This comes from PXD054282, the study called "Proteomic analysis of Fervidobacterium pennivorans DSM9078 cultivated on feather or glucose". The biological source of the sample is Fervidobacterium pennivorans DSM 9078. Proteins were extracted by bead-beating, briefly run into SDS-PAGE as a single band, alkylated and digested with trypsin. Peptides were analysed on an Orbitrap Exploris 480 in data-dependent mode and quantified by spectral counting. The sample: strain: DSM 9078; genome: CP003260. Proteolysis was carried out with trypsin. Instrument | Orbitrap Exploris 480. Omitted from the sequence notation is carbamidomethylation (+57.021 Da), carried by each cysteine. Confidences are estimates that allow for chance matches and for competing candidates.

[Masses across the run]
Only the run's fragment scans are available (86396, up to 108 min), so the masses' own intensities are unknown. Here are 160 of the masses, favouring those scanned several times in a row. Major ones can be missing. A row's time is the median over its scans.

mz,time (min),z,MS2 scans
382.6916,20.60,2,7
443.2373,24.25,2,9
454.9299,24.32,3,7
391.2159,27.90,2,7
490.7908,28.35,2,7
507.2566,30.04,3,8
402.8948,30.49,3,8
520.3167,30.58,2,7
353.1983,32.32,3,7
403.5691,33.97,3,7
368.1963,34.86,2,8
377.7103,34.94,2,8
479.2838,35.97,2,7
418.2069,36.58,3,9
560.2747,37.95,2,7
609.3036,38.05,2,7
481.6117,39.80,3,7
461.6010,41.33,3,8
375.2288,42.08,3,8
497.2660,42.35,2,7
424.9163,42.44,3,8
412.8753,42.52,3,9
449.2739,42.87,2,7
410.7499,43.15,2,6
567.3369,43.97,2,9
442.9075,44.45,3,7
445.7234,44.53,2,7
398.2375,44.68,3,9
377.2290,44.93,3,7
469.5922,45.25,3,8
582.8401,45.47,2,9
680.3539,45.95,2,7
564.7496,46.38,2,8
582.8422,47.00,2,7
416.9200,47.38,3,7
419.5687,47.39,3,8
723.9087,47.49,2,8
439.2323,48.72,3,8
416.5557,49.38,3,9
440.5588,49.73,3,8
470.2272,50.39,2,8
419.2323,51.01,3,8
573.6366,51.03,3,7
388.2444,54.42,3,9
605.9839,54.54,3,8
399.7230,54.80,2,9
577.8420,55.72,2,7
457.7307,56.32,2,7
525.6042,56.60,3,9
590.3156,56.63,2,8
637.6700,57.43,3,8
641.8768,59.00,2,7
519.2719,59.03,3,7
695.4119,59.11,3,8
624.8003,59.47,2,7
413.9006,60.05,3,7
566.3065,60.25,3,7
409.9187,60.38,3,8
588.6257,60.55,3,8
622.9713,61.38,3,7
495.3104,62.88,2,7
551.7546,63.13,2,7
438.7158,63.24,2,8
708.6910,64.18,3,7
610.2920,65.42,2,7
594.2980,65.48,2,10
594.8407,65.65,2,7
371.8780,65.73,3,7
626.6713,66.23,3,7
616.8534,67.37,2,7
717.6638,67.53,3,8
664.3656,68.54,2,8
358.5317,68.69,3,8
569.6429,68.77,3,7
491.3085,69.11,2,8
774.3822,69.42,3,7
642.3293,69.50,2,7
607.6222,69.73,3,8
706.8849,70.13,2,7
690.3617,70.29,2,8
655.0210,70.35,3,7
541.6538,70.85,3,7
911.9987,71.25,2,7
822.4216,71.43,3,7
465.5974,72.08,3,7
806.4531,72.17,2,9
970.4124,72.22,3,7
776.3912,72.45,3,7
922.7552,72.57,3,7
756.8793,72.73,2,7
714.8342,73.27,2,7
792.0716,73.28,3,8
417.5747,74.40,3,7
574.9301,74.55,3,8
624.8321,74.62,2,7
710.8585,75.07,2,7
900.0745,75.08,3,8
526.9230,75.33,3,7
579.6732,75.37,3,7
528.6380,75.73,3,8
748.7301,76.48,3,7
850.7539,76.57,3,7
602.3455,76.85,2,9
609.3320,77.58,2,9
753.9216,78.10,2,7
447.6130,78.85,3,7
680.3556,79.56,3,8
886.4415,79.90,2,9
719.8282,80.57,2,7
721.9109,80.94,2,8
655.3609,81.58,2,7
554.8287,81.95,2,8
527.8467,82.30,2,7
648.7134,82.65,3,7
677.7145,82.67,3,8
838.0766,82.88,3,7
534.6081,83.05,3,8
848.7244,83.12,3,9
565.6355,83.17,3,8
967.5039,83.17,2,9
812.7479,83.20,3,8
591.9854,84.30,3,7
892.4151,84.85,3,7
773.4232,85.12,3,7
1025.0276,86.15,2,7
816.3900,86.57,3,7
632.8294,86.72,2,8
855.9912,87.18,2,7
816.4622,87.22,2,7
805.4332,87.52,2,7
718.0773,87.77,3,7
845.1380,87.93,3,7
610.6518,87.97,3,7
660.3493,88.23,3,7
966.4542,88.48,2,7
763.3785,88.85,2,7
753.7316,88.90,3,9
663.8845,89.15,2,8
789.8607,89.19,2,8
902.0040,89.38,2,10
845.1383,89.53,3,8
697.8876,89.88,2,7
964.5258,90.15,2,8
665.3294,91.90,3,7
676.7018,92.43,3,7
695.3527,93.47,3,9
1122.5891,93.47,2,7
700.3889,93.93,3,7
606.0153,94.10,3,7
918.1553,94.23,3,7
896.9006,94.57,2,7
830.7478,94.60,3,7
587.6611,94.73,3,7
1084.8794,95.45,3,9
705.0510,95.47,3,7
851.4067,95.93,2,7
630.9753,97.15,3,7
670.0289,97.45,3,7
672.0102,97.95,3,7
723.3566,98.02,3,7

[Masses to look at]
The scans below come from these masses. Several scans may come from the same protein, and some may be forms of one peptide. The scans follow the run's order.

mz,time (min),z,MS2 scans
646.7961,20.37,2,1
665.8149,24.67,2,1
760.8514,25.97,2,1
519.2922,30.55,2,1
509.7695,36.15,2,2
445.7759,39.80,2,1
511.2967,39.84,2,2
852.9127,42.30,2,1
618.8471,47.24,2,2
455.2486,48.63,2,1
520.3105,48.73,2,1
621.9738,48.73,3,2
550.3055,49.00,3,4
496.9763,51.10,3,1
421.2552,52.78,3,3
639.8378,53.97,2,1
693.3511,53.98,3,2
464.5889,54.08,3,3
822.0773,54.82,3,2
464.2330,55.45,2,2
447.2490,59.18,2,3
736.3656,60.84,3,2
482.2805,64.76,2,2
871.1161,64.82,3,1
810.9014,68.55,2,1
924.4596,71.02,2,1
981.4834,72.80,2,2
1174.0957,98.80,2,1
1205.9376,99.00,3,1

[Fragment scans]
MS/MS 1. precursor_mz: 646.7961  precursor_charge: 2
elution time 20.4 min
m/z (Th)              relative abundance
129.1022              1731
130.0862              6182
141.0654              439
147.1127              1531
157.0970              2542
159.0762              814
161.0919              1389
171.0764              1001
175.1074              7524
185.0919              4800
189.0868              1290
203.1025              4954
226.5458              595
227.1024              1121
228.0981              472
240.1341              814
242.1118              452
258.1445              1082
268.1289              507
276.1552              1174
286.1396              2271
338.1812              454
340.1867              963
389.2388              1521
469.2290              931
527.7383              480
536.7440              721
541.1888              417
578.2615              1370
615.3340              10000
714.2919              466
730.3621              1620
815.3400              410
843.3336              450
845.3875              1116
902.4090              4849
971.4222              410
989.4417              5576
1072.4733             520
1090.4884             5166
Sequence: TTTSGDDPELEK, probability 99%
Fragment assignments:
* 129.1022 = y1-H2O
* 130.0862 = y1-NH3
* 147.1127 = y1
* 161.0919 = internal TS-CO
* 171.0764 = internal TS-H2O
* 175.1074 = a2
* 185.0919 = b2-H2O
* 189.0868 = internal TS
* 203.1025 = b2
* 227.1024 = internal PE
* 258.1445 = y2-H2O
* 276.1552 = y2
* 286.1396 = b3-H2O
* 340.1867 = internal PEL
* 389.2388 = y3
* 469.2290 = internal PELE
* 536.7440 = y10-H2O^2+
* 615.3340 = y5
* 730.3621 = y6
* 845.3875 = y7
* 902.4090 = y8
* 971.4222 = y9-H2O
* 989.4417 = y9
* 1072.4733 = y10-H2O
* 1090.4884 = y10

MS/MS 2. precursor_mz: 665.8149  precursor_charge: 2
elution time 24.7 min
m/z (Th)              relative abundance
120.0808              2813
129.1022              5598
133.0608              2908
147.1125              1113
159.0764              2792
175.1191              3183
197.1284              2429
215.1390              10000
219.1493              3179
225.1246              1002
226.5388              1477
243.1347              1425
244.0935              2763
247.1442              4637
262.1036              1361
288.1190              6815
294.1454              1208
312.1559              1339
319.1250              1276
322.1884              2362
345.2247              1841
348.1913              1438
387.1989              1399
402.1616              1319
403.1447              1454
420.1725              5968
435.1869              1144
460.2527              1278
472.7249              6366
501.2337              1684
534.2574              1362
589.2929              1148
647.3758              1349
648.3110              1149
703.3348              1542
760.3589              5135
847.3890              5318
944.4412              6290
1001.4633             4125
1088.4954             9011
Sequence: EISGPSGNEDAVR, probability 99%
Fragment assignments:
* 175.1191 = y1
* 215.1390 = a2
* 225.1246 = b2-H2O
* 243.1347 = b2
* 244.0935 = internal NE
* 312.1559 = b3-H2O
* 345.2247 = y3
* 460.2527 = y4
* 472.7249 = y9^2+
* 501.2337 = y10^2+
* 589.2929 = y5
* 703.3348 = y6
* 760.3589 = y7
* 847.3890 = y8
* 944.4412 = y9
* 1001.4633 = y10
* 1088.4954 = y11

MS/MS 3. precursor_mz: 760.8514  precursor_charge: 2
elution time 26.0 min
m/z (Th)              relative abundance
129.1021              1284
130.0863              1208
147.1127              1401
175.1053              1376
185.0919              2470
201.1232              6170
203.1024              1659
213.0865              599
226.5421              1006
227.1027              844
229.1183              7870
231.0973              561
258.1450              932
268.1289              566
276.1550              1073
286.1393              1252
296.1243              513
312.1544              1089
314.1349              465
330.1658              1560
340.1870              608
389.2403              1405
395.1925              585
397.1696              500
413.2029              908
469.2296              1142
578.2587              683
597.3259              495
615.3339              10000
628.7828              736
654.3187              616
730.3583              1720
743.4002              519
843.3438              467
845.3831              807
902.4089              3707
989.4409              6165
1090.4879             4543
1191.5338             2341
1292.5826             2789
Compared with scan 1, this peptide measures about 228.11 Da heavier. Shared peaks include scan 1's y2, y3, y5, y6, y7, y8, y9 and y10.
Sequence: VETTTSGDDPELEK, probability 99%
Fragment assignments:
* 129.1021 = y1-H2O
* 130.0863 = y1-NH3
* 147.1127 = y1
* 185.0919 = internal DP-CO
* 201.1232 = a2
* 203.1024 = internal TT
* 213.0865 = internal DP
* 227.1027 = internal PE
* 229.1183 = b2
* 231.0973 = internal ET
* 258.1450 = y2-H2O
* 276.1550 = y2
* 312.1544 = b3-H2O
* 330.1658 = b3
* 340.1870 = internal PEL
* 389.2403 = y3
* 413.2029 = b4-H2O
* 469.2296 = internal PELE
* 597.3259 = y5-H2O
* 615.3339 = y5
* 730.3583 = y6
* 845.3831 = y7
* 902.4089 = y8
* 989.4409 = y9
* 1090.4879 = y10
* 1191.5338 = y11
* 1292.5826 = y12

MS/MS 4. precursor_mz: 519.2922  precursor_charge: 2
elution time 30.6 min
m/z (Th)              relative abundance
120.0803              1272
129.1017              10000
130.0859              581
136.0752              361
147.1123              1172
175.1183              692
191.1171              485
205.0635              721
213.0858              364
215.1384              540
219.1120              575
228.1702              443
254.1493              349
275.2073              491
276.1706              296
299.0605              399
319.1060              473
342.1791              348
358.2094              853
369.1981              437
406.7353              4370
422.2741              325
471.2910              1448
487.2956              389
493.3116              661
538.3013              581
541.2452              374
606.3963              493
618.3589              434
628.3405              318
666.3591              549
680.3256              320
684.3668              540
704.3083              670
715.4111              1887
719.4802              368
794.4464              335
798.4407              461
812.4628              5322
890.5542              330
Sequence: M(ox)GNLIAFKK, probability 99%
Fragment assignments:
* 120.0803 = immonium F
* 129.1017 = y1-H2O
* 130.0859 = y1-NH3
* 147.1123 = y1
* 205.0635 = b2
* 275.2073 = y2
* 319.1060 = b3
* 422.2741 = y3
* 487.2956 = precursor-CH4SO^2+
* 493.3116 = y4
* 606.3963 = y5
* 719.4802 = y6

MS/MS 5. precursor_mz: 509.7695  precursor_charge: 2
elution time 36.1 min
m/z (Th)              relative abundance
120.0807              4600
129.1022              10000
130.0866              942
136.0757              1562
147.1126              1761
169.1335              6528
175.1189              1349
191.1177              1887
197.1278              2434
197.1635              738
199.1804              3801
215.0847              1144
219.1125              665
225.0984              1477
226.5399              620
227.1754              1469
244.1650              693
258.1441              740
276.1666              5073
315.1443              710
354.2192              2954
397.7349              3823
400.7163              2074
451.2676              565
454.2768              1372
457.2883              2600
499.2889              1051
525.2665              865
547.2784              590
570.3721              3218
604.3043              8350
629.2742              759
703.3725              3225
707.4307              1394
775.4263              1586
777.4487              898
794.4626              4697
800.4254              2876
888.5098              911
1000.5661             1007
Sequence: FAPVGGVDTR, probability 99%
Fragment assignments:
* 120.0807 = immonium F
* 175.1189 = y1
* 191.1177 = a2
* 219.1125 = b2
* 276.1666 = y2
* 400.7163 = y8^2+
* 525.2665 = internal PVGGVD
* 547.2784 = y5
* 604.3043 = y6
* 703.3725 = y7
* 800.4254 = y8

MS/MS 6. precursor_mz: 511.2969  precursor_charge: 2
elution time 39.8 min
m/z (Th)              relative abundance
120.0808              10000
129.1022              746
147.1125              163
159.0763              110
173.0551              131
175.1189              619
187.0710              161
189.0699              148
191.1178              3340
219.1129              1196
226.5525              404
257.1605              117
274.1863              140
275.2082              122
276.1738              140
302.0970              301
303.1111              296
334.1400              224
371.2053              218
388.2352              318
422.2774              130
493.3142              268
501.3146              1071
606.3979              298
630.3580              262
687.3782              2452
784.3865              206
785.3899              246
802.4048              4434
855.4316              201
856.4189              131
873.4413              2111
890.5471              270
Against scan 4, the neutral mass is about 15.99 Da lighter. The peaks in common include that scan's y1, y2, y3, y4 and y5. Moved by the same mass: that scan's b2 to 189.0699, b3 to 303.1111.
Sequence: MGNLIAFKK, probability 99%
Fragment assignments:
* 120.0808 = immonium F
* 129.1022 = y1-H2O
* 147.1125 = y1
* 189.0699 = b2
* 275.2082 = y2
* 303.1111 = b3
* 422.2774 = y3
* 493.3142 = y4
* 606.3979 = y5
* 890.5471 = y8
Likely interfering peptide: FADGEINVR, charge 2, m/z 510.76; its peaks: y1 175.1189, b2 219.1129, y2 274.1863, b3 334.1400, y4 501.3146, y5 630.3580, y6 687.3782, y7 802.4048, y8 873.4413

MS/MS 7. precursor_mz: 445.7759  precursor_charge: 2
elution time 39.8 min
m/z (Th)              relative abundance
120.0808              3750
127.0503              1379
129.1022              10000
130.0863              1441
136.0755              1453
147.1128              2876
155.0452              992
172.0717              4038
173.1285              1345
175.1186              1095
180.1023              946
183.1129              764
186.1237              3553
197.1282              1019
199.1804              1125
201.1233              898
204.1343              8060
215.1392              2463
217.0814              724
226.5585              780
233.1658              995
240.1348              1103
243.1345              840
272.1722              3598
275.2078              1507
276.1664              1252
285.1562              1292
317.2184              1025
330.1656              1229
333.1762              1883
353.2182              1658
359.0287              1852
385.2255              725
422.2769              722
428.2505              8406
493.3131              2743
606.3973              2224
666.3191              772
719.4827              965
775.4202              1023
Against scan 6, this peptide measures about 131.04 Da lighter. The peaks in common include that scan's y1, y2, y3, y4 and y5. Shifted by that mass: that scan's b3 to 172.0717 (b2 here).
Sequence: GNLIAFKK, probability 99%
Fragment assignments:
* 120.0808 = immonium F
* 129.1022 = y1-H2O
* 130.0863 = y1-NH3
* 147.1128 = y1
* 155.0452 = b2-NH3
* 172.0717 = b2
* 275.2078 = y2
* 285.1562 = b3
* 422.2769 = y3
* 493.3131 = y4
* 606.3973 = y5
* 719.4827 = y6

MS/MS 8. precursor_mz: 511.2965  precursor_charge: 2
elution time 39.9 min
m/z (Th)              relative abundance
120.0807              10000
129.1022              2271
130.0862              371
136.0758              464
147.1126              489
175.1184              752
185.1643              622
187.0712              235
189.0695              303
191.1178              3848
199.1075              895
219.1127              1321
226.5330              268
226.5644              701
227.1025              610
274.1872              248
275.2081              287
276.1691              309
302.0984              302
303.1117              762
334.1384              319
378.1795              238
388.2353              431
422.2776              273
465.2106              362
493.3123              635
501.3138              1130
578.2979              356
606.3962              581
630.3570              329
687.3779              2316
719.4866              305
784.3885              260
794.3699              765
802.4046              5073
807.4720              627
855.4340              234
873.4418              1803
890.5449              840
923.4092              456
Same precursor as scan 6 and at about the same time. Shared peaks include scan 6's b2, b3, y1, y2, y3, y4, y5 and y8.
Sequence: MGNLIAFKK, probability 99%
Fragment assignments:
* 120.0807 = immonium F
* 129.1022 = y1-H2O
* 130.0862 = y1-NH3
* 147.1126 = y1
* 189.0695 = b2
* 275.2081 = y2
* 303.1117 = b3
* 422.2776 = y3
* 493.3123 = y4
* 606.3962 = y5
* 719.4866 = y6
* 890.5449 = y8
Likely interfering peptide: FADGEINVR, charge 2, m/z 510.76; its peaks: y1 175.1184, b2 219.1127, y2 274.1872, b3 334.1384, y4 501.3138, y5 630.3570, y6 687.3779, y7 802.4046, y8 873.4418

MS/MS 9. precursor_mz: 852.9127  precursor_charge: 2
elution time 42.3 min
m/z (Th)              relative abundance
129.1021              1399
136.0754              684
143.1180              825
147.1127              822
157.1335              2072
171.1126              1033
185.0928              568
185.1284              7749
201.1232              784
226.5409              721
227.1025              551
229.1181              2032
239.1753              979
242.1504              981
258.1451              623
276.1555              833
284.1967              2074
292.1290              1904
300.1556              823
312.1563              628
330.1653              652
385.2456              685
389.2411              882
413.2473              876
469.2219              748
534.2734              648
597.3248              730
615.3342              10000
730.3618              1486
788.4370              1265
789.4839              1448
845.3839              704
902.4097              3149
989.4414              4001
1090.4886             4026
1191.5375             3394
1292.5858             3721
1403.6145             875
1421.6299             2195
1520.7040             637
Relative to scan 3, the neutral mass is about 184.12 Da heavier. Recurring here: scan 3's y2, y3, y6, y7, y8, y9, y11 and y12.
Sequence: IAVETTTSGDDPELEK, probability 99%
Fragment assignments:
* 129.1021 = y1-H2O
* 143.1180 = internal AV-CO
* 147.1127 = y1
* 157.1335 = a2
* 171.1126 = internal AV
* 185.1284 = b2
* 201.1232 = internal VE-CO
* 227.1025 = internal PE
* 229.1181 = internal VE
* 258.1451 = y2-H2O
* 276.1555 = y2
* 284.1967 = b3
* 300.1556 = internal AVE
* 312.1563 = internal VET-H2O
* 330.1653 = internal VET
* 389.2411 = y3
* 597.3248 = b6-H2O
* 615.3342 = b6
* 730.3618 = y6
* 845.3839 = y7
* 902.4097 = y8
* 989.4414 = y9
* 1090.4886 = b11
* 1191.5375 = y11
* 1292.5858 = y12
* 1403.6145 = y13-H2O
* 1421.6299 = y13
* 1520.7040 = y14

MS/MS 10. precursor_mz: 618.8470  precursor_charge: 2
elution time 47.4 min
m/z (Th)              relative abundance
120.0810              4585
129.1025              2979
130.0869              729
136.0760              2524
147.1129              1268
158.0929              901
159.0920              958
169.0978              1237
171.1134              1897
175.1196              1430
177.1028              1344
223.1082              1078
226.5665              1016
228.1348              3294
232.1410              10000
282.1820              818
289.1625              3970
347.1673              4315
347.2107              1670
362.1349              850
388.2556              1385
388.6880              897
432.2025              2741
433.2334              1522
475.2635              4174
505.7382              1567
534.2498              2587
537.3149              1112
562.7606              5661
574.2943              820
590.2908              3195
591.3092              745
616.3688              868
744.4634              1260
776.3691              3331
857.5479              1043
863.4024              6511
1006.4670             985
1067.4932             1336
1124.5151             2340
Sequence: YSELKIDIGAK, probability 90%
Fragment assignments:
* 129.1025 = y1-H2O
* 130.0869 = y1-NH3
* 136.0760 = immonium Y
* 147.1129 = y1
* 223.1082 = a2
* 362.1349 = b3-H2O
* 388.2556 = y4
* 537.3149 = y10^2+
* 616.3688 = y6
* 744.4634 = y7
* 857.5479 = y8

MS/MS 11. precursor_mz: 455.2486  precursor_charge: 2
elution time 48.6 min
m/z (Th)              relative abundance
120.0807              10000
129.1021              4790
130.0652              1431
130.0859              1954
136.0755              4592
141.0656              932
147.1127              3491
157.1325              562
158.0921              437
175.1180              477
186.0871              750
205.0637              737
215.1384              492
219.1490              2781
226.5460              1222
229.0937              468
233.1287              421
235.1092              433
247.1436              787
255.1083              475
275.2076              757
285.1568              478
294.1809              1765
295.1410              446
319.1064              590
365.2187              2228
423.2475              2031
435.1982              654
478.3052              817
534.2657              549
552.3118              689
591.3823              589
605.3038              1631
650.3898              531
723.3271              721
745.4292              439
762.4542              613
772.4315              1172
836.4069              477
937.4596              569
Against scan 4, the neutral mass is about 128.09 Da lighter. Shared peaks include that scan's b2, b3 and y1. Moved by the same mass: scan 4's y3 to 294.1809 (y2 here), y4 to 365.2187 (y3 here), y5 to 478.3052 (y4 here), y6 to 591.3823 (y5 here).
Sequence: M(ox)GNLIAFK, probability 99%
Fragment assignments:
* 120.0807 = immonium F
* 129.1021 = y1-H2O
* 130.0859 = y1-NH3
* 141.0656 = b2-CH4SO
* 147.1127 = y1
* 205.0637 = b2
* 255.1083 = b3-CH4SO
* 285.1568 = internal GNL
* 294.1809 = y2
* 319.1064 = b3
* 365.2187 = y3
* 423.2475 = precursor-CH4SO^2+
* 478.3052 = y4
* 552.3118 = b6-CH4SO
* 591.3823 = y5
* 745.4292 = y7-NH3
* 762.4542 = y7

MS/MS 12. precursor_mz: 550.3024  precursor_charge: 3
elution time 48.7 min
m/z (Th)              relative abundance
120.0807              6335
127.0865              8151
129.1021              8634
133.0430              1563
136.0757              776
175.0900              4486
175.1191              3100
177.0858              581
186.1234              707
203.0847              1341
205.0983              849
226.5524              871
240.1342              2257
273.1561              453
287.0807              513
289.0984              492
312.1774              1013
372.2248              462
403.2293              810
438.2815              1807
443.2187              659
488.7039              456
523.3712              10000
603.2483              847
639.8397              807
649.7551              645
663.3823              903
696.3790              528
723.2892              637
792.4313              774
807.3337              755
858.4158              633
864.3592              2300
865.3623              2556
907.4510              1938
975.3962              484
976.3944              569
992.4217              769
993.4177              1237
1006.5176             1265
Sequence: EKISGKVDEIFIDR, probability 99%
Fragment assignments:
* 120.0807 = immonium F
* 175.1191 = y1
* 240.1342 = b2-H2O
* 273.1561 = internal SGK
* 372.2248 = internal SGKV
* 403.2293 = y3
* 639.8397 = y11^2+
* 663.3823 = y5
* 696.3790 = y12^2+
* 792.4313 = y6
* 907.4510 = y7
* 1006.5176 = y8
Likely interfering peptide: AMFGSCQGGFCMHR, charge 3, m/z 549.22; its peaks: b2 203.0847, y2 312.1774, y3 443.2187, y4 603.2483, y6 807.3337, y7 864.3592, y8 992.4217

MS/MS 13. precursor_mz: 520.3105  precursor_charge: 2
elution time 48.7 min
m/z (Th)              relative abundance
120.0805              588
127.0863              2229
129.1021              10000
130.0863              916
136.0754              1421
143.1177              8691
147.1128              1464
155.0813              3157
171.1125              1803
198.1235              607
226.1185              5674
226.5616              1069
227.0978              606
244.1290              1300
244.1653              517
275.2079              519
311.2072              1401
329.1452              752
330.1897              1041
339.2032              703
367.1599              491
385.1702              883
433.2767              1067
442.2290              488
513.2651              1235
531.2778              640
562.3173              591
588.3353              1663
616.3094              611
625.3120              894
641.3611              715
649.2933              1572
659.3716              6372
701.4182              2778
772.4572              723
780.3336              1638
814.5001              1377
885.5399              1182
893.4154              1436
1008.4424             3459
Sequence: GPAIIAEQLK, probability 99%
Fragment assignments:
* 127.0863 = a2
* 129.1021 = y1-H2O
* 130.0863 = y1-NH3
* 147.1128 = y1
* 155.0813 = b2
* 198.1235 = a3
* 226.1185 = b3
* 311.2072 = a4
* 329.1452 = internal AEQ
* 339.2032 = b4
* 442.2290 = internal IAEQ
* 588.3353 = y5
* 701.4182 = y6
* 814.5001 = y7
* 885.5399 = y8

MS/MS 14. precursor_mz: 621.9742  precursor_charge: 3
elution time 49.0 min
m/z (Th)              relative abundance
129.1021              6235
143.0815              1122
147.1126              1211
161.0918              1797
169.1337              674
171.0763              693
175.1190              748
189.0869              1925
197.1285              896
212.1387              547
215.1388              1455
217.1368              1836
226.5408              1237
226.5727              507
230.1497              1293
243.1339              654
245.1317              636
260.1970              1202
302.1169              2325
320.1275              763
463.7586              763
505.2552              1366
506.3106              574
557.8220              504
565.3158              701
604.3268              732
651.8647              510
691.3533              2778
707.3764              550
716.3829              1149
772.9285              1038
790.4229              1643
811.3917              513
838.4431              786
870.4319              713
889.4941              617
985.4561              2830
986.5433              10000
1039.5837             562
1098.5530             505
Sequence: EISGPSGNEDAVREYIK, probability 60%
Fragment assignments:
* 129.1021 = y1-H2O
* 147.1126 = y1
* 215.1388 = a2
* 243.1339 = b2
* 260.1970 = y2
* 811.3917 = y15^2+

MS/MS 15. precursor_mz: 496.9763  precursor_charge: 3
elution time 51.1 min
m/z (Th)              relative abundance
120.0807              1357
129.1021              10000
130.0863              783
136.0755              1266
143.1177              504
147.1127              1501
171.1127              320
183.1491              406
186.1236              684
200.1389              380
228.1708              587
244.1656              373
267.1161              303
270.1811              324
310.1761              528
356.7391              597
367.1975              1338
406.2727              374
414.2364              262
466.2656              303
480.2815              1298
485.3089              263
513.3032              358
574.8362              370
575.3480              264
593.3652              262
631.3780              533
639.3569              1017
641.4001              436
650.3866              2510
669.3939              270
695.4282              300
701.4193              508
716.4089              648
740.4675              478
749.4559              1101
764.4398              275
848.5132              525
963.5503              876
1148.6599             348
Sequence: VKIGKDVVGIIGYK, probability 99%
Fragment assignments:
* 129.1021 = y1-H2O
* 130.0863 = y1-NH3
* 136.0755 = immonium Y
* 143.1177 = internal IG-CO
* 147.1127 = y1
* 171.1127 = internal IG
* 186.1236 = internal GK
* 228.1708 = b2
* 270.1811 = internal VGI
* 310.1761 = y2
* 367.1975 = y3
* 414.2364 = internal IGKD
* 480.2815 = y4
* 574.8362 = y11^2+
* 593.3652 = y5
* 631.3780 = y12^2+
* 641.4001 = b6
* 650.3866 = y6
* 695.4282 = y13^2+
* 740.4675 = b7
* 749.4559 = y7
* 963.5503 = y9
* 1148.6599 = y11

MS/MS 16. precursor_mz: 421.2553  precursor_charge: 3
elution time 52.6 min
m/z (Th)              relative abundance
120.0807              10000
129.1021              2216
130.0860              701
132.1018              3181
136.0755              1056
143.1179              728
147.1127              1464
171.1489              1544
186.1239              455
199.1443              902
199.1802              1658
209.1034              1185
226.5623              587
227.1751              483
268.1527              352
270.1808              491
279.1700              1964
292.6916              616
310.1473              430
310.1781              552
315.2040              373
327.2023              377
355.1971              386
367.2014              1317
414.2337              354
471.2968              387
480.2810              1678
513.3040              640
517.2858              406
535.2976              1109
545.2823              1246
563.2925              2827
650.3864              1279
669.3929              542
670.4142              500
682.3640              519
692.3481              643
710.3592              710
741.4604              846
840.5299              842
Compared with scan 15, this peptide measures about 227.16 Da lighter. Recurring here: scan 15's y1, y2, y3, y4 and y6. Moved by the same mass: scan 15's b6 to 414.2337 (b4 here), b7 to 513.3040 (b5 here).
Sequence: IGKDVVGIIGYK, probability 99%
Fragment assignments:
* 129.1021 = y1-H2O
* 130.0860 = y1-NH3
* 136.0755 = immonium Y
* 143.1179 = a2
* 147.1127 = y1
* 270.1808 = internal VGI
* 310.1781 = y2
* 367.2014 = y3
* 414.2337 = b4
* 480.2810 = y4
* 513.3040 = b5
* 650.3864 = y6
* 669.3929 = b7

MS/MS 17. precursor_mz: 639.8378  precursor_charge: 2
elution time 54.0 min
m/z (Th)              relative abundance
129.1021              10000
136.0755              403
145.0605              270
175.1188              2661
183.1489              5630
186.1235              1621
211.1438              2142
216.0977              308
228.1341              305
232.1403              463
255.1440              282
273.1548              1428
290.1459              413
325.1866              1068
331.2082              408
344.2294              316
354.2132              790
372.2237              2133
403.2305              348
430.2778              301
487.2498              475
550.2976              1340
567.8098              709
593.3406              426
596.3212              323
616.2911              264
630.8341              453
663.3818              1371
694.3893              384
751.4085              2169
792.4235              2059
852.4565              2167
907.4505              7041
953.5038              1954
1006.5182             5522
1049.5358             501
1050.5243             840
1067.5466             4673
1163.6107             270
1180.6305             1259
Compared with scan 12, the neutral mass is about 370.22 Da lighter. The peaks in common include that scan's y1, y3, y5, y6, y7 and y8.
Sequence: SGKVDEIFIDR, probability 99%
Fragment assignments:
* 145.0605 = b2
* 175.1188 = y1
* 186.1235 = internal GK
* 255.1440 = b3-H2O
* 273.1548 = b3
* 290.1459 = y2
* 344.2294 = a4
* 354.2132 = b4-H2O
* 372.2237 = b4
* 403.2305 = y3
* 487.2498 = b5
* 550.2976 = y4
* 567.8098 = y9^2+
* 596.3212 = y10^2+
* 616.2911 = b6
* 630.8341 = precursor-H2O^2+
* 663.3818 = y5
* 792.4235 = y6
* 907.4505 = y7
* 1006.5182 = y8

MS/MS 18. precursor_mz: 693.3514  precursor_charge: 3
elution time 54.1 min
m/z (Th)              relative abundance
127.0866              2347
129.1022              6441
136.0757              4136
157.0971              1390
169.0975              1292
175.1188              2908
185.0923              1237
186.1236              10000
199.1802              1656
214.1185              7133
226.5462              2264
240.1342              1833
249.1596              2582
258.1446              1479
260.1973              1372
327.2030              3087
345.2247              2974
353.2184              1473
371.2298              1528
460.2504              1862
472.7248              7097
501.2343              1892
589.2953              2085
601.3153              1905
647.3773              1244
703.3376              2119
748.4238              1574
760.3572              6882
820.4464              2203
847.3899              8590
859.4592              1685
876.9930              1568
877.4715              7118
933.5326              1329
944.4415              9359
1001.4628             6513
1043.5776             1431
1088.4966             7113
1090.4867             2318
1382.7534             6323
Relative to scan 2, this peptide measures about 747.42 Da heavier. Recurring here: that scan's y6, y7, y8, y9, y9^2+, y10, y10^2+ and y11.
Sequence: YLKELTEISGPSGNEDAVR, probability 99%
Fragment assignments:
* 136.0757 = immonium Y
* 157.0971 = internal PS-CO
* 175.1188 = y1
* 185.0923 = internal PS
* 240.1342 = internal KE-H2O
* 249.1596 = a2
* 258.1446 = internal KE
* 345.2247 = y3
* 353.2184 = internal LKE-H2O
* 371.2298 = internal LKE
* 460.2504 = y4
* 472.7248 = y9^2+
* 501.2343 = y10^2+
* 589.2953 = y5
* 647.3773 = b5
* 703.3376 = y6
* 748.4238 = b6
* 760.3572 = y7
* 847.3899 = y8
* 859.4592 = b7-H2O
* 877.4715 = b7
* 944.4415 = y9
* 1001.4628 = y10
* 1088.4966 = y11

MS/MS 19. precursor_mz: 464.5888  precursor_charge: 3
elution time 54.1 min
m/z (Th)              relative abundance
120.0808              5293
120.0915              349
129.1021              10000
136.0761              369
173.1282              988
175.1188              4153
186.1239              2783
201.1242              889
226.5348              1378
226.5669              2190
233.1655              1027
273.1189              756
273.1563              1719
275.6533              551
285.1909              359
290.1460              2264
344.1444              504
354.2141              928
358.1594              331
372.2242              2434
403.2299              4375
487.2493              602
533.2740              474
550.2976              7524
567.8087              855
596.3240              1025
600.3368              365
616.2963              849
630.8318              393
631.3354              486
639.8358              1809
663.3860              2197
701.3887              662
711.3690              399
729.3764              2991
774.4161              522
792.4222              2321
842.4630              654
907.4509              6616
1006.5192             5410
Relative to scan 17, this peptide measures about 113.08 Da heavier. Shared peaks include scan 17's y3, y4, y5, y6, y7, y8, y9^2+ and y10^2+. Shifted by that mass: scan 17's b5 to 600.3368 (b6 here), b6 to 729.3764 (b7 here).
Sequence: ISGKVDEIFIDR, probability 99%
Fragment assignments:
* 120.0808 = immonium F
* 173.1282 = a2
* 175.1188 = y1
* 186.1239 = internal GK
* 201.1242 = b2
* 273.1189 = y2-NH3
* 273.1563 = internal SGK
* 275.6533 = y4^2+
* 285.1909 = internal GKV
* 290.1460 = y2
* 344.1444 = internal VDE
* 358.1594 = internal DEI
* 372.2242 = internal SGKV
* 403.2299 = y3
* 533.2740 = y4-NH3
* 550.2976 = y4
* 567.8087 = y9^2+
* 596.3240 = y10^2+
* 600.3368 = b6
* 630.8318 = y11-H2O^2+
* 631.3354 = y11-H2O^2+ iso1
* 639.8358 = y11^2+
* 663.3860 = y5
* 711.3690 = b7-H2O
* 729.3764 = b7
* 774.4161 = y6-H2O
* 792.4222 = y6
* 842.4630 = b8
* 907.4509 = y7
* 1006.5192 = y8

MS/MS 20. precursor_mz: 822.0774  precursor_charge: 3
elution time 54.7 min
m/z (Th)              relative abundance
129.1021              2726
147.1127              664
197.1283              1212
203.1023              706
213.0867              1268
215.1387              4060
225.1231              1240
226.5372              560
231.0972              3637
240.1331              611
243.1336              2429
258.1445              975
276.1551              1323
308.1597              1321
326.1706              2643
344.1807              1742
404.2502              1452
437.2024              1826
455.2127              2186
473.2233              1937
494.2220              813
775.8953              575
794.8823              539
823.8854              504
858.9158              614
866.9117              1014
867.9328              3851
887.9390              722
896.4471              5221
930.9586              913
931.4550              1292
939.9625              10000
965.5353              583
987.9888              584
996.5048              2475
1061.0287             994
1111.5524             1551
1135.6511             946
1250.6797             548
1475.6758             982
Sequence: ELTEISGPSGNEDAVREYIKEK, probability 99%
Fragment assignments:
* 129.1021 = y1-H2O
* 147.1127 = y1
* 203.1023 = internal TE-CO
* 213.0867 = internal TE-H2O
* 215.1387 = a2
* 225.1231 = b2-H2O
* 231.0972 = internal TE
* 243.1336 = b2
* 258.1445 = y2-H2O
* 276.1551 = y2
* 326.1706 = b3-H2O
* 344.1807 = b3
* 404.2502 = y3
* 455.2127 = b4-H2O
* 473.2233 = b4
* 775.8953 = y13^2+
* 867.9328 = y15^2+
* 887.9390 = y16-NH3^2+
* 896.4471 = y16^2+
* 930.9586 = y17-H2O^2+
* 931.4550 = y17-NH3^2+
* 939.9625 = y17^2+
* 965.5353 = y7
* 987.9888 = y18-NH3^2+
* 996.5048 = y18^2+
* 1061.0287 = y19^2+
* 1111.5524 = y20^2+
* 1135.6511 = y9
* 1250.6797 = y10

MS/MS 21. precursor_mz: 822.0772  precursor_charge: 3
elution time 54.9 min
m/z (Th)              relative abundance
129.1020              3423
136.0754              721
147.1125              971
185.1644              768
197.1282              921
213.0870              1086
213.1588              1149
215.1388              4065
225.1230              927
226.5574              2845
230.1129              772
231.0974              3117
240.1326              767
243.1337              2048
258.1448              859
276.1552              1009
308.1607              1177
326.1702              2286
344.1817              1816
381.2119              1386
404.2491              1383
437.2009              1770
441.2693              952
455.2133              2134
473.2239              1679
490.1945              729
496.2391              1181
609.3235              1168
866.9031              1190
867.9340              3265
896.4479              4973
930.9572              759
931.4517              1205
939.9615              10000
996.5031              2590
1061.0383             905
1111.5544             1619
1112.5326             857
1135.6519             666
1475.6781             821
Same precursor as scan 20 and at about the same time. Recurring here: scan 20's y2, y3, y9, y15^2+, y16^2+, y17^2+, y18^2+ and y20^2+.
Sequence: ELTEISGPSGNEDAVREYIKEK, probability 90%
Fragment assignments:
* 129.1020 = y1-H2O
* 136.0754 = immonium Y
* 147.1125 = y1
* 213.0870 = internal TE-H2O
* 215.1388 = a2
* 225.1230 = b2-H2O
* 231.0974 = internal TE
* 243.1337 = b2
* 258.1448 = y2-H2O
* 276.1552 = y2
* 326.1702 = b3-H2O
* 344.1817 = b3
* 404.2491 = y3
* 455.2133 = b4-H2O
* 473.2239 = b4
* 867.9340 = y15^2+
* 896.4479 = y16^2+
* 930.9572 = y17-H2O^2+
* 931.4517 = y17-NH3^2+
* 939.9615 = y17^2+
* 996.5031 = y18^2+
* 1111.5544 = y20^2+
* 1135.6519 = y9

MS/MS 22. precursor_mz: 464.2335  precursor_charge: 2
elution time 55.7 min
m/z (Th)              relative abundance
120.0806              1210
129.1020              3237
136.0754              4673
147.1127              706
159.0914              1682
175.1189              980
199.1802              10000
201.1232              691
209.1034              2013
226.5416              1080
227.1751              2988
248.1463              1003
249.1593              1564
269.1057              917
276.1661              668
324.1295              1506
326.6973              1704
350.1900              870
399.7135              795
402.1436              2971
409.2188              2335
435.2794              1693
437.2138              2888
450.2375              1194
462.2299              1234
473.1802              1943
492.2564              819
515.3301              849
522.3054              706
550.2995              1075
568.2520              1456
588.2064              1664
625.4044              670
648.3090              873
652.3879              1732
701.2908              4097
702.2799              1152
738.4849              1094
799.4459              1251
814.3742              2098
Sequence: ILLDAHMD, probability 99%
Fragment assignments:
* 199.1802 = a2
* 227.1751 = b2
* 324.1295 = internal DAH
* 402.1436 = y3
* 437.2138 = internal LDAH
* 473.1802 = y4
* 588.2064 = y5
* 701.2908 = y6
* 814.3742 = y7

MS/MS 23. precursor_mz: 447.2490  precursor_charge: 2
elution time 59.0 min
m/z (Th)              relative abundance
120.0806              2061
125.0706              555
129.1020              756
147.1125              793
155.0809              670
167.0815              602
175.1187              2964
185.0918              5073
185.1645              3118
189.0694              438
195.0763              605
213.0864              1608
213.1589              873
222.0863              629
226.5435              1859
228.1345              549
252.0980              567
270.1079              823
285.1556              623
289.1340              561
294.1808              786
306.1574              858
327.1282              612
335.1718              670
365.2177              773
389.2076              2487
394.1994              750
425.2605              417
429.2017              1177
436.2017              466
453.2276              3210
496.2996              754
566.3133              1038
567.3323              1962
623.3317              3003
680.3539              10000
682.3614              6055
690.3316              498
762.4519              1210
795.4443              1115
Against scan 11, this peptide measures about 16.00 Da lighter. Shared peaks include scan 11's y1, y2, y3 and y7. Moved by the same mass: that scan's b2 to 189.0694.
Sequence: MGNLIAFK, probability 90%
Fragment assignments:
* 120.0806 = immonium F
* 129.1020 = y1-H2O
* 147.1125 = y1
* 189.0694 = b2
* 294.1808 = y2
* 365.2177 = y3
* 762.4519 = y7
Likely interfering peptide: DPGGLFMR, charge 2, m/z 446.72; its peaks: y1 175.1187, b2 213.0864, b3 270.1079, y2 306.1574, b4 327.1282, y3 453.2276, y4 566.3133, y5 623.3317, y6 680.3539

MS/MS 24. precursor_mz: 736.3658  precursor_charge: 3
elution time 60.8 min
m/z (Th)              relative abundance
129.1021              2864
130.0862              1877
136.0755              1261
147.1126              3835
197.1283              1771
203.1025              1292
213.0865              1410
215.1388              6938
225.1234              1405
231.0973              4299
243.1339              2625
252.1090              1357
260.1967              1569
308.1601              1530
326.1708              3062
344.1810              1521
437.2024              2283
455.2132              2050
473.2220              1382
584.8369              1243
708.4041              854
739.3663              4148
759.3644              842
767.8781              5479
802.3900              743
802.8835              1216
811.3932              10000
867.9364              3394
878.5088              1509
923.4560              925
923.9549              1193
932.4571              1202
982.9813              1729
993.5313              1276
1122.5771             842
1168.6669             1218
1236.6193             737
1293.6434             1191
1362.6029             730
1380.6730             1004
Compared with scan 21, this peptide measures about 257.13 Da lighter. The peaks in common include that scan's b2, b3, b4 and y1. Moved by the same mass, divided by the ion's charge: scan 21's y9 to 878.5088 (y7 here), y15^2+ to 739.3663 (y13^2+ here), y16^2+ to 767.8781 (y14^2+ here), y17^2+ to 811.3932 (y15^2+ here), y18^2+ to 867.9364 (y16^2+ here).
Sequence: ELTEISGPSGNEDAVREYIK, probability 99%
Fragment assignments:
* 129.1021 = y1-H2O
* 130.0862 = y1-NH3
* 136.0755 = immonium Y
* 147.1126 = y1
* 203.1025 = internal TE-CO
* 213.0865 = internal TE-H2O
* 215.1388 = a2
* 225.1234 = b2-H2O
* 231.0973 = internal TE
* 243.1339 = b2
* 260.1967 = y2
* 326.1708 = b3-H2O
* 344.1810 = b3
* 455.2132 = b4-H2O
* 473.2220 = b4
* 708.4041 = y5
* 739.3663 = y13^2+
* 759.3644 = y14-NH3^2+
* 767.8781 = y14^2+
* 802.3900 = y15-H2O^2+
* 802.8835 = y15-NH3^2+
* 811.3932 = y15^2+
* 867.9364 = y16^2+
* 878.5088 = y7
* 923.4560 = y17-H2O^2+
* 923.9549 = y17-H2O^2+ iso1
* 932.4571 = y17^2+
* 982.9813 = y18^2+
* 993.5313 = y8
* 1122.5771 = y9
* 1236.6193 = y10
* 1293.6434 = y11
* 1380.6730 = y12

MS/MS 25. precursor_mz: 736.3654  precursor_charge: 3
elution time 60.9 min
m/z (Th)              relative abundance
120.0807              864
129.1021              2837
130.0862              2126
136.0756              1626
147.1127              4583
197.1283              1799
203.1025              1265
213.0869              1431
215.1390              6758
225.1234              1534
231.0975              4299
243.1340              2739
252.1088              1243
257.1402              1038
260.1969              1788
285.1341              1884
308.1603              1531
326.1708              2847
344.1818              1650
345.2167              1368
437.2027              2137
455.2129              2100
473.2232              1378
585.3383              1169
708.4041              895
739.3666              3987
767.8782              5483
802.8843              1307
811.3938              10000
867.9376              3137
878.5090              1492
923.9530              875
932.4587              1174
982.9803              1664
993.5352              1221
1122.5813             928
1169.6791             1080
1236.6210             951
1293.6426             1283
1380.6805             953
The same precursor as scan 24 and at about the same time. Shared peaks include that scan's y11, y12, y13^2+, y14^2+, y15^2+, y16^2+, y17^2+ and y18^2+.
Sequence: ELTEISGPSGNEDAVREYIK, probability 99%
Fragment assignments:
* 129.1021 = y1-H2O
* 130.0862 = y1-NH3
* 136.0756 = immonium Y
* 147.1127 = y1
* 203.1025 = internal TE-CO
* 213.0869 = internal TE-H2O
* 215.1390 = a2
* 225.1234 = b2-H2O
* 231.0975 = internal TE
* 243.1340 = b2
* 260.1969 = y2
* 326.1708 = b3-H2O
* 344.1818 = b3
* 455.2129 = b4-H2O
* 473.2232 = b4
* 708.4041 = y5
* 739.3666 = y13^2+
* 767.8782 = y14^2+
* 802.8843 = y15-NH3^2+
* 811.3938 = y15^2+
* 867.9376 = y16^2+
* 878.5090 = y7
* 932.4587 = y17^2+
* 982.9803 = y18^2+
* 993.5352 = y8
* 1122.5813 = y9
* 1236.6210 = y10
* 1293.6426 = y11
* 1380.6805 = y12

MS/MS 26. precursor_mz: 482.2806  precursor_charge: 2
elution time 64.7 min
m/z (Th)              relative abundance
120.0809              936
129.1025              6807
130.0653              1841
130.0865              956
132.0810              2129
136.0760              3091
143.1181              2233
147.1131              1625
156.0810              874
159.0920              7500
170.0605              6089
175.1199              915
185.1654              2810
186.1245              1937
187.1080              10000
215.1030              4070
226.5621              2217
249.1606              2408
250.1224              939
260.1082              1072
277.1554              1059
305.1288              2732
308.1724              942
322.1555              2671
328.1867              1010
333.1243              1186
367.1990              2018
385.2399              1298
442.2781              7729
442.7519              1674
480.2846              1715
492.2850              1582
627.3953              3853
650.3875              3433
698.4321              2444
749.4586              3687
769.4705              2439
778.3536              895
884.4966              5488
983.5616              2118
Relative to scan 16, this peptide measures about 298.20 Da lighter. The peaks in common include scan 16's y1, y3, y4 and y6. Shifted by that mass: that scan's b5 to 215.1030 (b2 here).
Sequence: DVVGIIGYK, probability 99%
Fragment assignments:
* 129.1025 = y1-H2O
* 130.0865 = y1-NH3
* 136.0760 = immonium Y
* 147.1131 = y1
* 187.1080 = a2
* 215.1030 = b2
* 367.1990 = y3
* 480.2846 = y4
* 650.3875 = y6
* 749.4586 = y7
Likely interfering peptide: WYLVDAAGKPLGR, charge 3, m/z 482.60; its peaks: y1 175.1199, y4 442.2781, y6 627.3953, y7 698.4321, y8 769.4705, y9 884.4966, y10 983.5616

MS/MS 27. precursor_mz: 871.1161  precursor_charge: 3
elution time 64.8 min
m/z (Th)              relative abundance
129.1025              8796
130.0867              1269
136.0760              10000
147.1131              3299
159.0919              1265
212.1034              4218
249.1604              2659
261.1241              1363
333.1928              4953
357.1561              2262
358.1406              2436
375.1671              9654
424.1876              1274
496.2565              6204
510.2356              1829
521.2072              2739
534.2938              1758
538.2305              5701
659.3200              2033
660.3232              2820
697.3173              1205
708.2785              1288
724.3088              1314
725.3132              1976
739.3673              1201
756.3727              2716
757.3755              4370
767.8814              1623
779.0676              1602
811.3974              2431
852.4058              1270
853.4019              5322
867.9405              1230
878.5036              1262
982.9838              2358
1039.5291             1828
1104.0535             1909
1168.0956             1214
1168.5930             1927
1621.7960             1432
Relative to scan 24, this peptide measures about 404.25 Da heavier. The peaks in common include that scan's y1, y13^2+, y14^2+, y15^2+, y16^2+ and y18^2+.
Sequence: YLKELTEISGPSGNEDAVREYIK, probability 90%
Fragment assignments:
* 129.1025 = y1-H2O
* 130.0867 = y1-NH3
* 136.0760 = immonium Y
* 147.1131 = y1
* 249.1604 = a2
* 534.2938 = b4
* 739.3673 = y13^2+
* 767.8814 = y14^2+
* 779.0676 = y21^3+
* 811.3974 = y15^2+
* 867.9405 = y16^2+
* 982.9838 = y18^2+
* 1039.5291 = y19^2+
* 1104.0535 = y20^2+
* 1168.0956 = y21^2+
* 1168.5930 = y21^2+ iso1
* 1621.7960 = y15

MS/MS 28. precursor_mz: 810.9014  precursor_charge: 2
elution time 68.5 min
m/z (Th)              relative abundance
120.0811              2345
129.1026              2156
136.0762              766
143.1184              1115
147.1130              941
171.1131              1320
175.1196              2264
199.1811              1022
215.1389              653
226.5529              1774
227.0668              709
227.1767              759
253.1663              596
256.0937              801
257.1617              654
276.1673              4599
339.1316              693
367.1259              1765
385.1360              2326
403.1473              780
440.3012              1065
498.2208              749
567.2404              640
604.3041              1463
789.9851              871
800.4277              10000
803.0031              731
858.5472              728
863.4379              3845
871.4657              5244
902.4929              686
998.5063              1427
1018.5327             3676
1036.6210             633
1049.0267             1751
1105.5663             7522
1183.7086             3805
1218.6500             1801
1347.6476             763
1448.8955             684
Against scan 5, the neutral mass is about 602.26 Da heavier. Recurring here: that scan's y1, y2, y6 and y8.
Sequence: EDGTLSFAPVGGVDTR, probability 90%
Fragment assignments:
* 120.0811 = immonium F
* 175.1196 = y1
* 215.1389 = internal TL
* 227.0668 = b2-H2O
* 276.1673 = y2
* 385.1360 = b4-H2O
* 403.1473 = b4
* 498.2208 = b5-H2O
* 604.3041 = y6
* 800.4277 = y8
* 871.4657 = y9
* 1018.5327 = y10
* 1105.5663 = y11
* 1218.6500 = y12

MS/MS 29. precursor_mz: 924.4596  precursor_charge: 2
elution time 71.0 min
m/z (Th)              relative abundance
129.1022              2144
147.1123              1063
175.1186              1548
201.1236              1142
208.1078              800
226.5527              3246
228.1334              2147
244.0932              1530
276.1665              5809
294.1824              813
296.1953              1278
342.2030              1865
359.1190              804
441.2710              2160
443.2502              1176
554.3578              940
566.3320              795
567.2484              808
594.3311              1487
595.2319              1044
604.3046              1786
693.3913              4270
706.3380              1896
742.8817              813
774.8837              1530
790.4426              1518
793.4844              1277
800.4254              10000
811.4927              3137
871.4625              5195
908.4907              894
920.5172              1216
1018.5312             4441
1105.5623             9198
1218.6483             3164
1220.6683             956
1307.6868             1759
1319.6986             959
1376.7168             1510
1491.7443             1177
Against scan 28, this peptide measures about 227.12 Da heavier. Recurring here: scan 28's y1, y2, y6, y8, y9, y10, y11 and y12.
Sequence: INEDGTLSFAPVGGVDTR, probability 99%
Fragment assignments:
* 175.1186 = y1
* 201.1236 = internal LS
* 228.1334 = b2
* 244.0932 = internal NE
* 276.1665 = y2
* 359.1190 = internal NED
* 604.3046 = y6
* 800.4254 = y8
* 871.4625 = y9
* 1018.5312 = y10
* 1105.5623 = y11
* 1218.6483 = y12
* 1319.6986 = y13
* 1376.7168 = y14
* 1491.7443 = y15

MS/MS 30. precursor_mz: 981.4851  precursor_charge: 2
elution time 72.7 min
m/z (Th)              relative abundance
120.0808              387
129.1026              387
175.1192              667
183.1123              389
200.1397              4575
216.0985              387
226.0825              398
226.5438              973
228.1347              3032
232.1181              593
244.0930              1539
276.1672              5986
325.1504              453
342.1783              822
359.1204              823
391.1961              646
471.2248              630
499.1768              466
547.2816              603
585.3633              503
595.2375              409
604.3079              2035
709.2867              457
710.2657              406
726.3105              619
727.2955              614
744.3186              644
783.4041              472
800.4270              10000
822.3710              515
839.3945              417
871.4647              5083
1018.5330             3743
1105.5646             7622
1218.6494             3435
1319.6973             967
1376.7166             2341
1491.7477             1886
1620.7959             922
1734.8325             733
Against scan 29, this peptide measures about 114.05 Da heavier. Recurring here: that scan's y8, y9, y10, y11, y12, y13, y14 and y15. Shifted by that mass: that scan's b2 to 342.1783 (b3 here).
Sequence: NINEDGTLSFAPVGGVDTR, probability 99%
Fragment assignments:
* 120.0808 = immonium F
* 175.1192 = y1
* 200.1397 = a2
* 216.0985 = internal NE-CO
* 226.0825 = internal NE-H2O
* 228.1347 = b2
* 244.0930 = internal NE
* 276.1672 = y2
* 325.1504 = b3-NH3
* 342.1783 = b3
* 359.1204 = internal NED
* 391.1961 = y3
* 471.2248 = b4
* 547.2816 = y5
* 604.3079 = y6
* 726.3105 = b7-H2O
* 727.2955 = b7-NH3
* 744.3186 = b7
* 783.4041 = y8-NH3
* 800.4270 = y8
* 839.3945 = b8-H2O
* 871.4647 = y9
* 1018.5330 = y10
* 1105.5646 = y11
* 1218.6494 = y12
* 1319.6973 = y13
* 1376.7166 = y14
* 1491.7477 = y15
* 1620.7959 = y16
* 1734.8325 = y17

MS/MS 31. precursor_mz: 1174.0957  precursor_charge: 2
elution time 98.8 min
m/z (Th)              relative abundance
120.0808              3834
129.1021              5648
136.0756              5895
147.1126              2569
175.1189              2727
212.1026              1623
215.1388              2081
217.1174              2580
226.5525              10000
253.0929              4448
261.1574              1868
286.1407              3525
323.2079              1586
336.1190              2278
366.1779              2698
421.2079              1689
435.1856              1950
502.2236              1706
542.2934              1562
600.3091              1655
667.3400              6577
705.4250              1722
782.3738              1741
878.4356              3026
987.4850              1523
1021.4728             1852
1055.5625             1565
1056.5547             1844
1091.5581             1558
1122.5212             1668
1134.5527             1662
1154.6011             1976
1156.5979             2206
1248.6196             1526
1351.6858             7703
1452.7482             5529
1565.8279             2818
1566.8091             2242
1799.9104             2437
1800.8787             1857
Sequence: IGDYVSFITPYEEQGGFIIAK, probability 90%
Fragment assignments:
* 120.0808 = immonium F
* 129.1021 = y1-H2O
* 136.0756 = immonium Y
* 147.1126 = y1
* 286.1407 = b3
* 336.1190 = internal GDY
* 435.1856 = internal GDYV
* 667.3400 = y12-H2O^2+
* 705.4250 = y7
* 782.3738 = b7
* 1091.5581 = y10
* 1351.6858 = y12
* 1452.7482 = y13
* 1565.8279 = y14
* 1799.9104 = y16

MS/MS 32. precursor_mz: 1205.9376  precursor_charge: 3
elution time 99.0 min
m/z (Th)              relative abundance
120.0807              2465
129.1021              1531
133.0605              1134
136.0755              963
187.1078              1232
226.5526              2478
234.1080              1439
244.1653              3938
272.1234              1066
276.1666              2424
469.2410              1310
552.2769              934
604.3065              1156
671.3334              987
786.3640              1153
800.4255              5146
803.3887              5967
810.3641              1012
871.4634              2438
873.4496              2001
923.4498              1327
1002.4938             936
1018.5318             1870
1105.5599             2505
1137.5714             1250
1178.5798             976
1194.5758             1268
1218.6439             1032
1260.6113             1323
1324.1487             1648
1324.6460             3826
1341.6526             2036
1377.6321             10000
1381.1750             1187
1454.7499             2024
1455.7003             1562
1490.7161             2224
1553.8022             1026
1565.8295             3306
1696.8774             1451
Against scan 30, the neutral mass is about 1653.84 Da heavier. Shared peaks include scan 30's y2, y6, y8, y9, y10, y11 and y12.
Sequence: ILLDAHMDEVGFIVTNINEDGTLSFAPVGGVDTR, probability 90%
Fragment assignments:
* 120.0807 = immonium F
* 272.1234 = internal GVD
* 276.1666 = y2
* 604.3065 = y6
* 671.3334 = b12^2+
* 800.4255 = y8
* 871.4634 = y9
* 1018.5318 = y10
* 1105.5599 = y11
* 1137.5714 = b10
* 1194.5758 = b11
* 1218.6439 = y12
* 1341.6526 = b12
* 1454.7499 = b13
* 1553.8022 = b14

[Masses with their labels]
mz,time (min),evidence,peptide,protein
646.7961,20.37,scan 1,TTTSGDDPELEK,Peptidase family protein (H9UD28)
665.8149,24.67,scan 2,EISGPSGNEDAVR,Peptidase family protein (H9UD28)
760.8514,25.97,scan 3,VETTTSGDDPELEK,Peptidase family protein (H9UD28)
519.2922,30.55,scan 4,M(ox)GNLIAFKK,Peptidase family protein (H9UD28)
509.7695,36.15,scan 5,FAPVGGVDTR,Peptidase family protein (H9UD28)
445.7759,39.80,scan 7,GNLIAFKK,Peptidase family protein (H9UD28)
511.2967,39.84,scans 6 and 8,MGNLIAFKK,Peptidase family protein (H9UD28)
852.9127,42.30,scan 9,IAVETTTSGDDPELEK,Peptidase family protein (H9UD28)
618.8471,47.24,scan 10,YSELKIDIGAK,Peptidase family protein (H9UD28)
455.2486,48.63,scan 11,M(ox)GNLIAFK,Peptidase family protein (H9UD28)
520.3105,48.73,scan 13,GPAIIAEQLK,Peptidase family protein (H9UD28)
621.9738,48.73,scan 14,EISGPSGNEDAVREYIK (uncertain),"Peptidase family protein (H9UD28), if the peptide is right"
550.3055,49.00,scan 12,EKISGKVDEIFIDR,Peptidase family protein (H9UD28)
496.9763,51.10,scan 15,VKIGKDVVGIIGYK,Peptidase family protein (H9UD28)
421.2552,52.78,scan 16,IGKDVVGIIGYK,Peptidase family protein (H9UD28)
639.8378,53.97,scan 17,SGKVDEIFIDR,Peptidase family protein (H9UD28)
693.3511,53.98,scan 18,YLKELTEISGPSGNEDAVR,Peptidase family protein (H9UD28)
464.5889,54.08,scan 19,ISGKVDEIFIDR,Peptidase family protein (H9UD28)
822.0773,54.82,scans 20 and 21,ELTEISGPSGNEDAVREYIKEK,Peptidase family protein (H9UD28)
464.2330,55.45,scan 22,ILLDAHMD,Peptidase family protein (H9UD28)
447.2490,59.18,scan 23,MGNLIAFK,Peptidase family protein (H9UD28)
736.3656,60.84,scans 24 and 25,ELTEISGPSGNEDAVREYIK,Peptidase family protein (H9UD28)
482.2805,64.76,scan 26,DVVGIIGYK,Peptidase family protein (H9UD28)
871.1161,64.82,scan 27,YLKELTEISGPSGNEDAVREYIK,Peptidase family protein (H9UD28)
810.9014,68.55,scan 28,EDGTLSFAPVGGVDTR,Peptidase family protein (H9UD28)
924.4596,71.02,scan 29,INEDGTLSFAPVGGVDTR,Peptidase family protein (H9UD28)
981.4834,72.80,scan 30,NINEDGTLSFAPVGGVDTR,Peptidase family protein (H9UD28)
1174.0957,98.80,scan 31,IGDYVSFITPYEEQGGFIIAK,Peptidase family protein (H9UD28)
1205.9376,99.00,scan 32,ILLDAHMDEVGFIVTNINEDGTLSFAPVGGVDTR,Peptidase family protein (H9UD28)

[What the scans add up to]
- Scans 1, 2, 3, 4, 5, 6, 7, 8, 9, 10, 11, 12, 13, 15, 16, 17, 18, 19, 20, 21, 22, 23, 24, 25, 26, 27, 28, 29, 30, 31 and 32: 26 peptides of Peptidase family protein (Ferpe_1344, H9UD28). These scans cover residues 4-49, 57-90, 97-110, 125-135, 146-166, 205-214 and 219-234 of its 335 residues. Scan 14 may belong here too.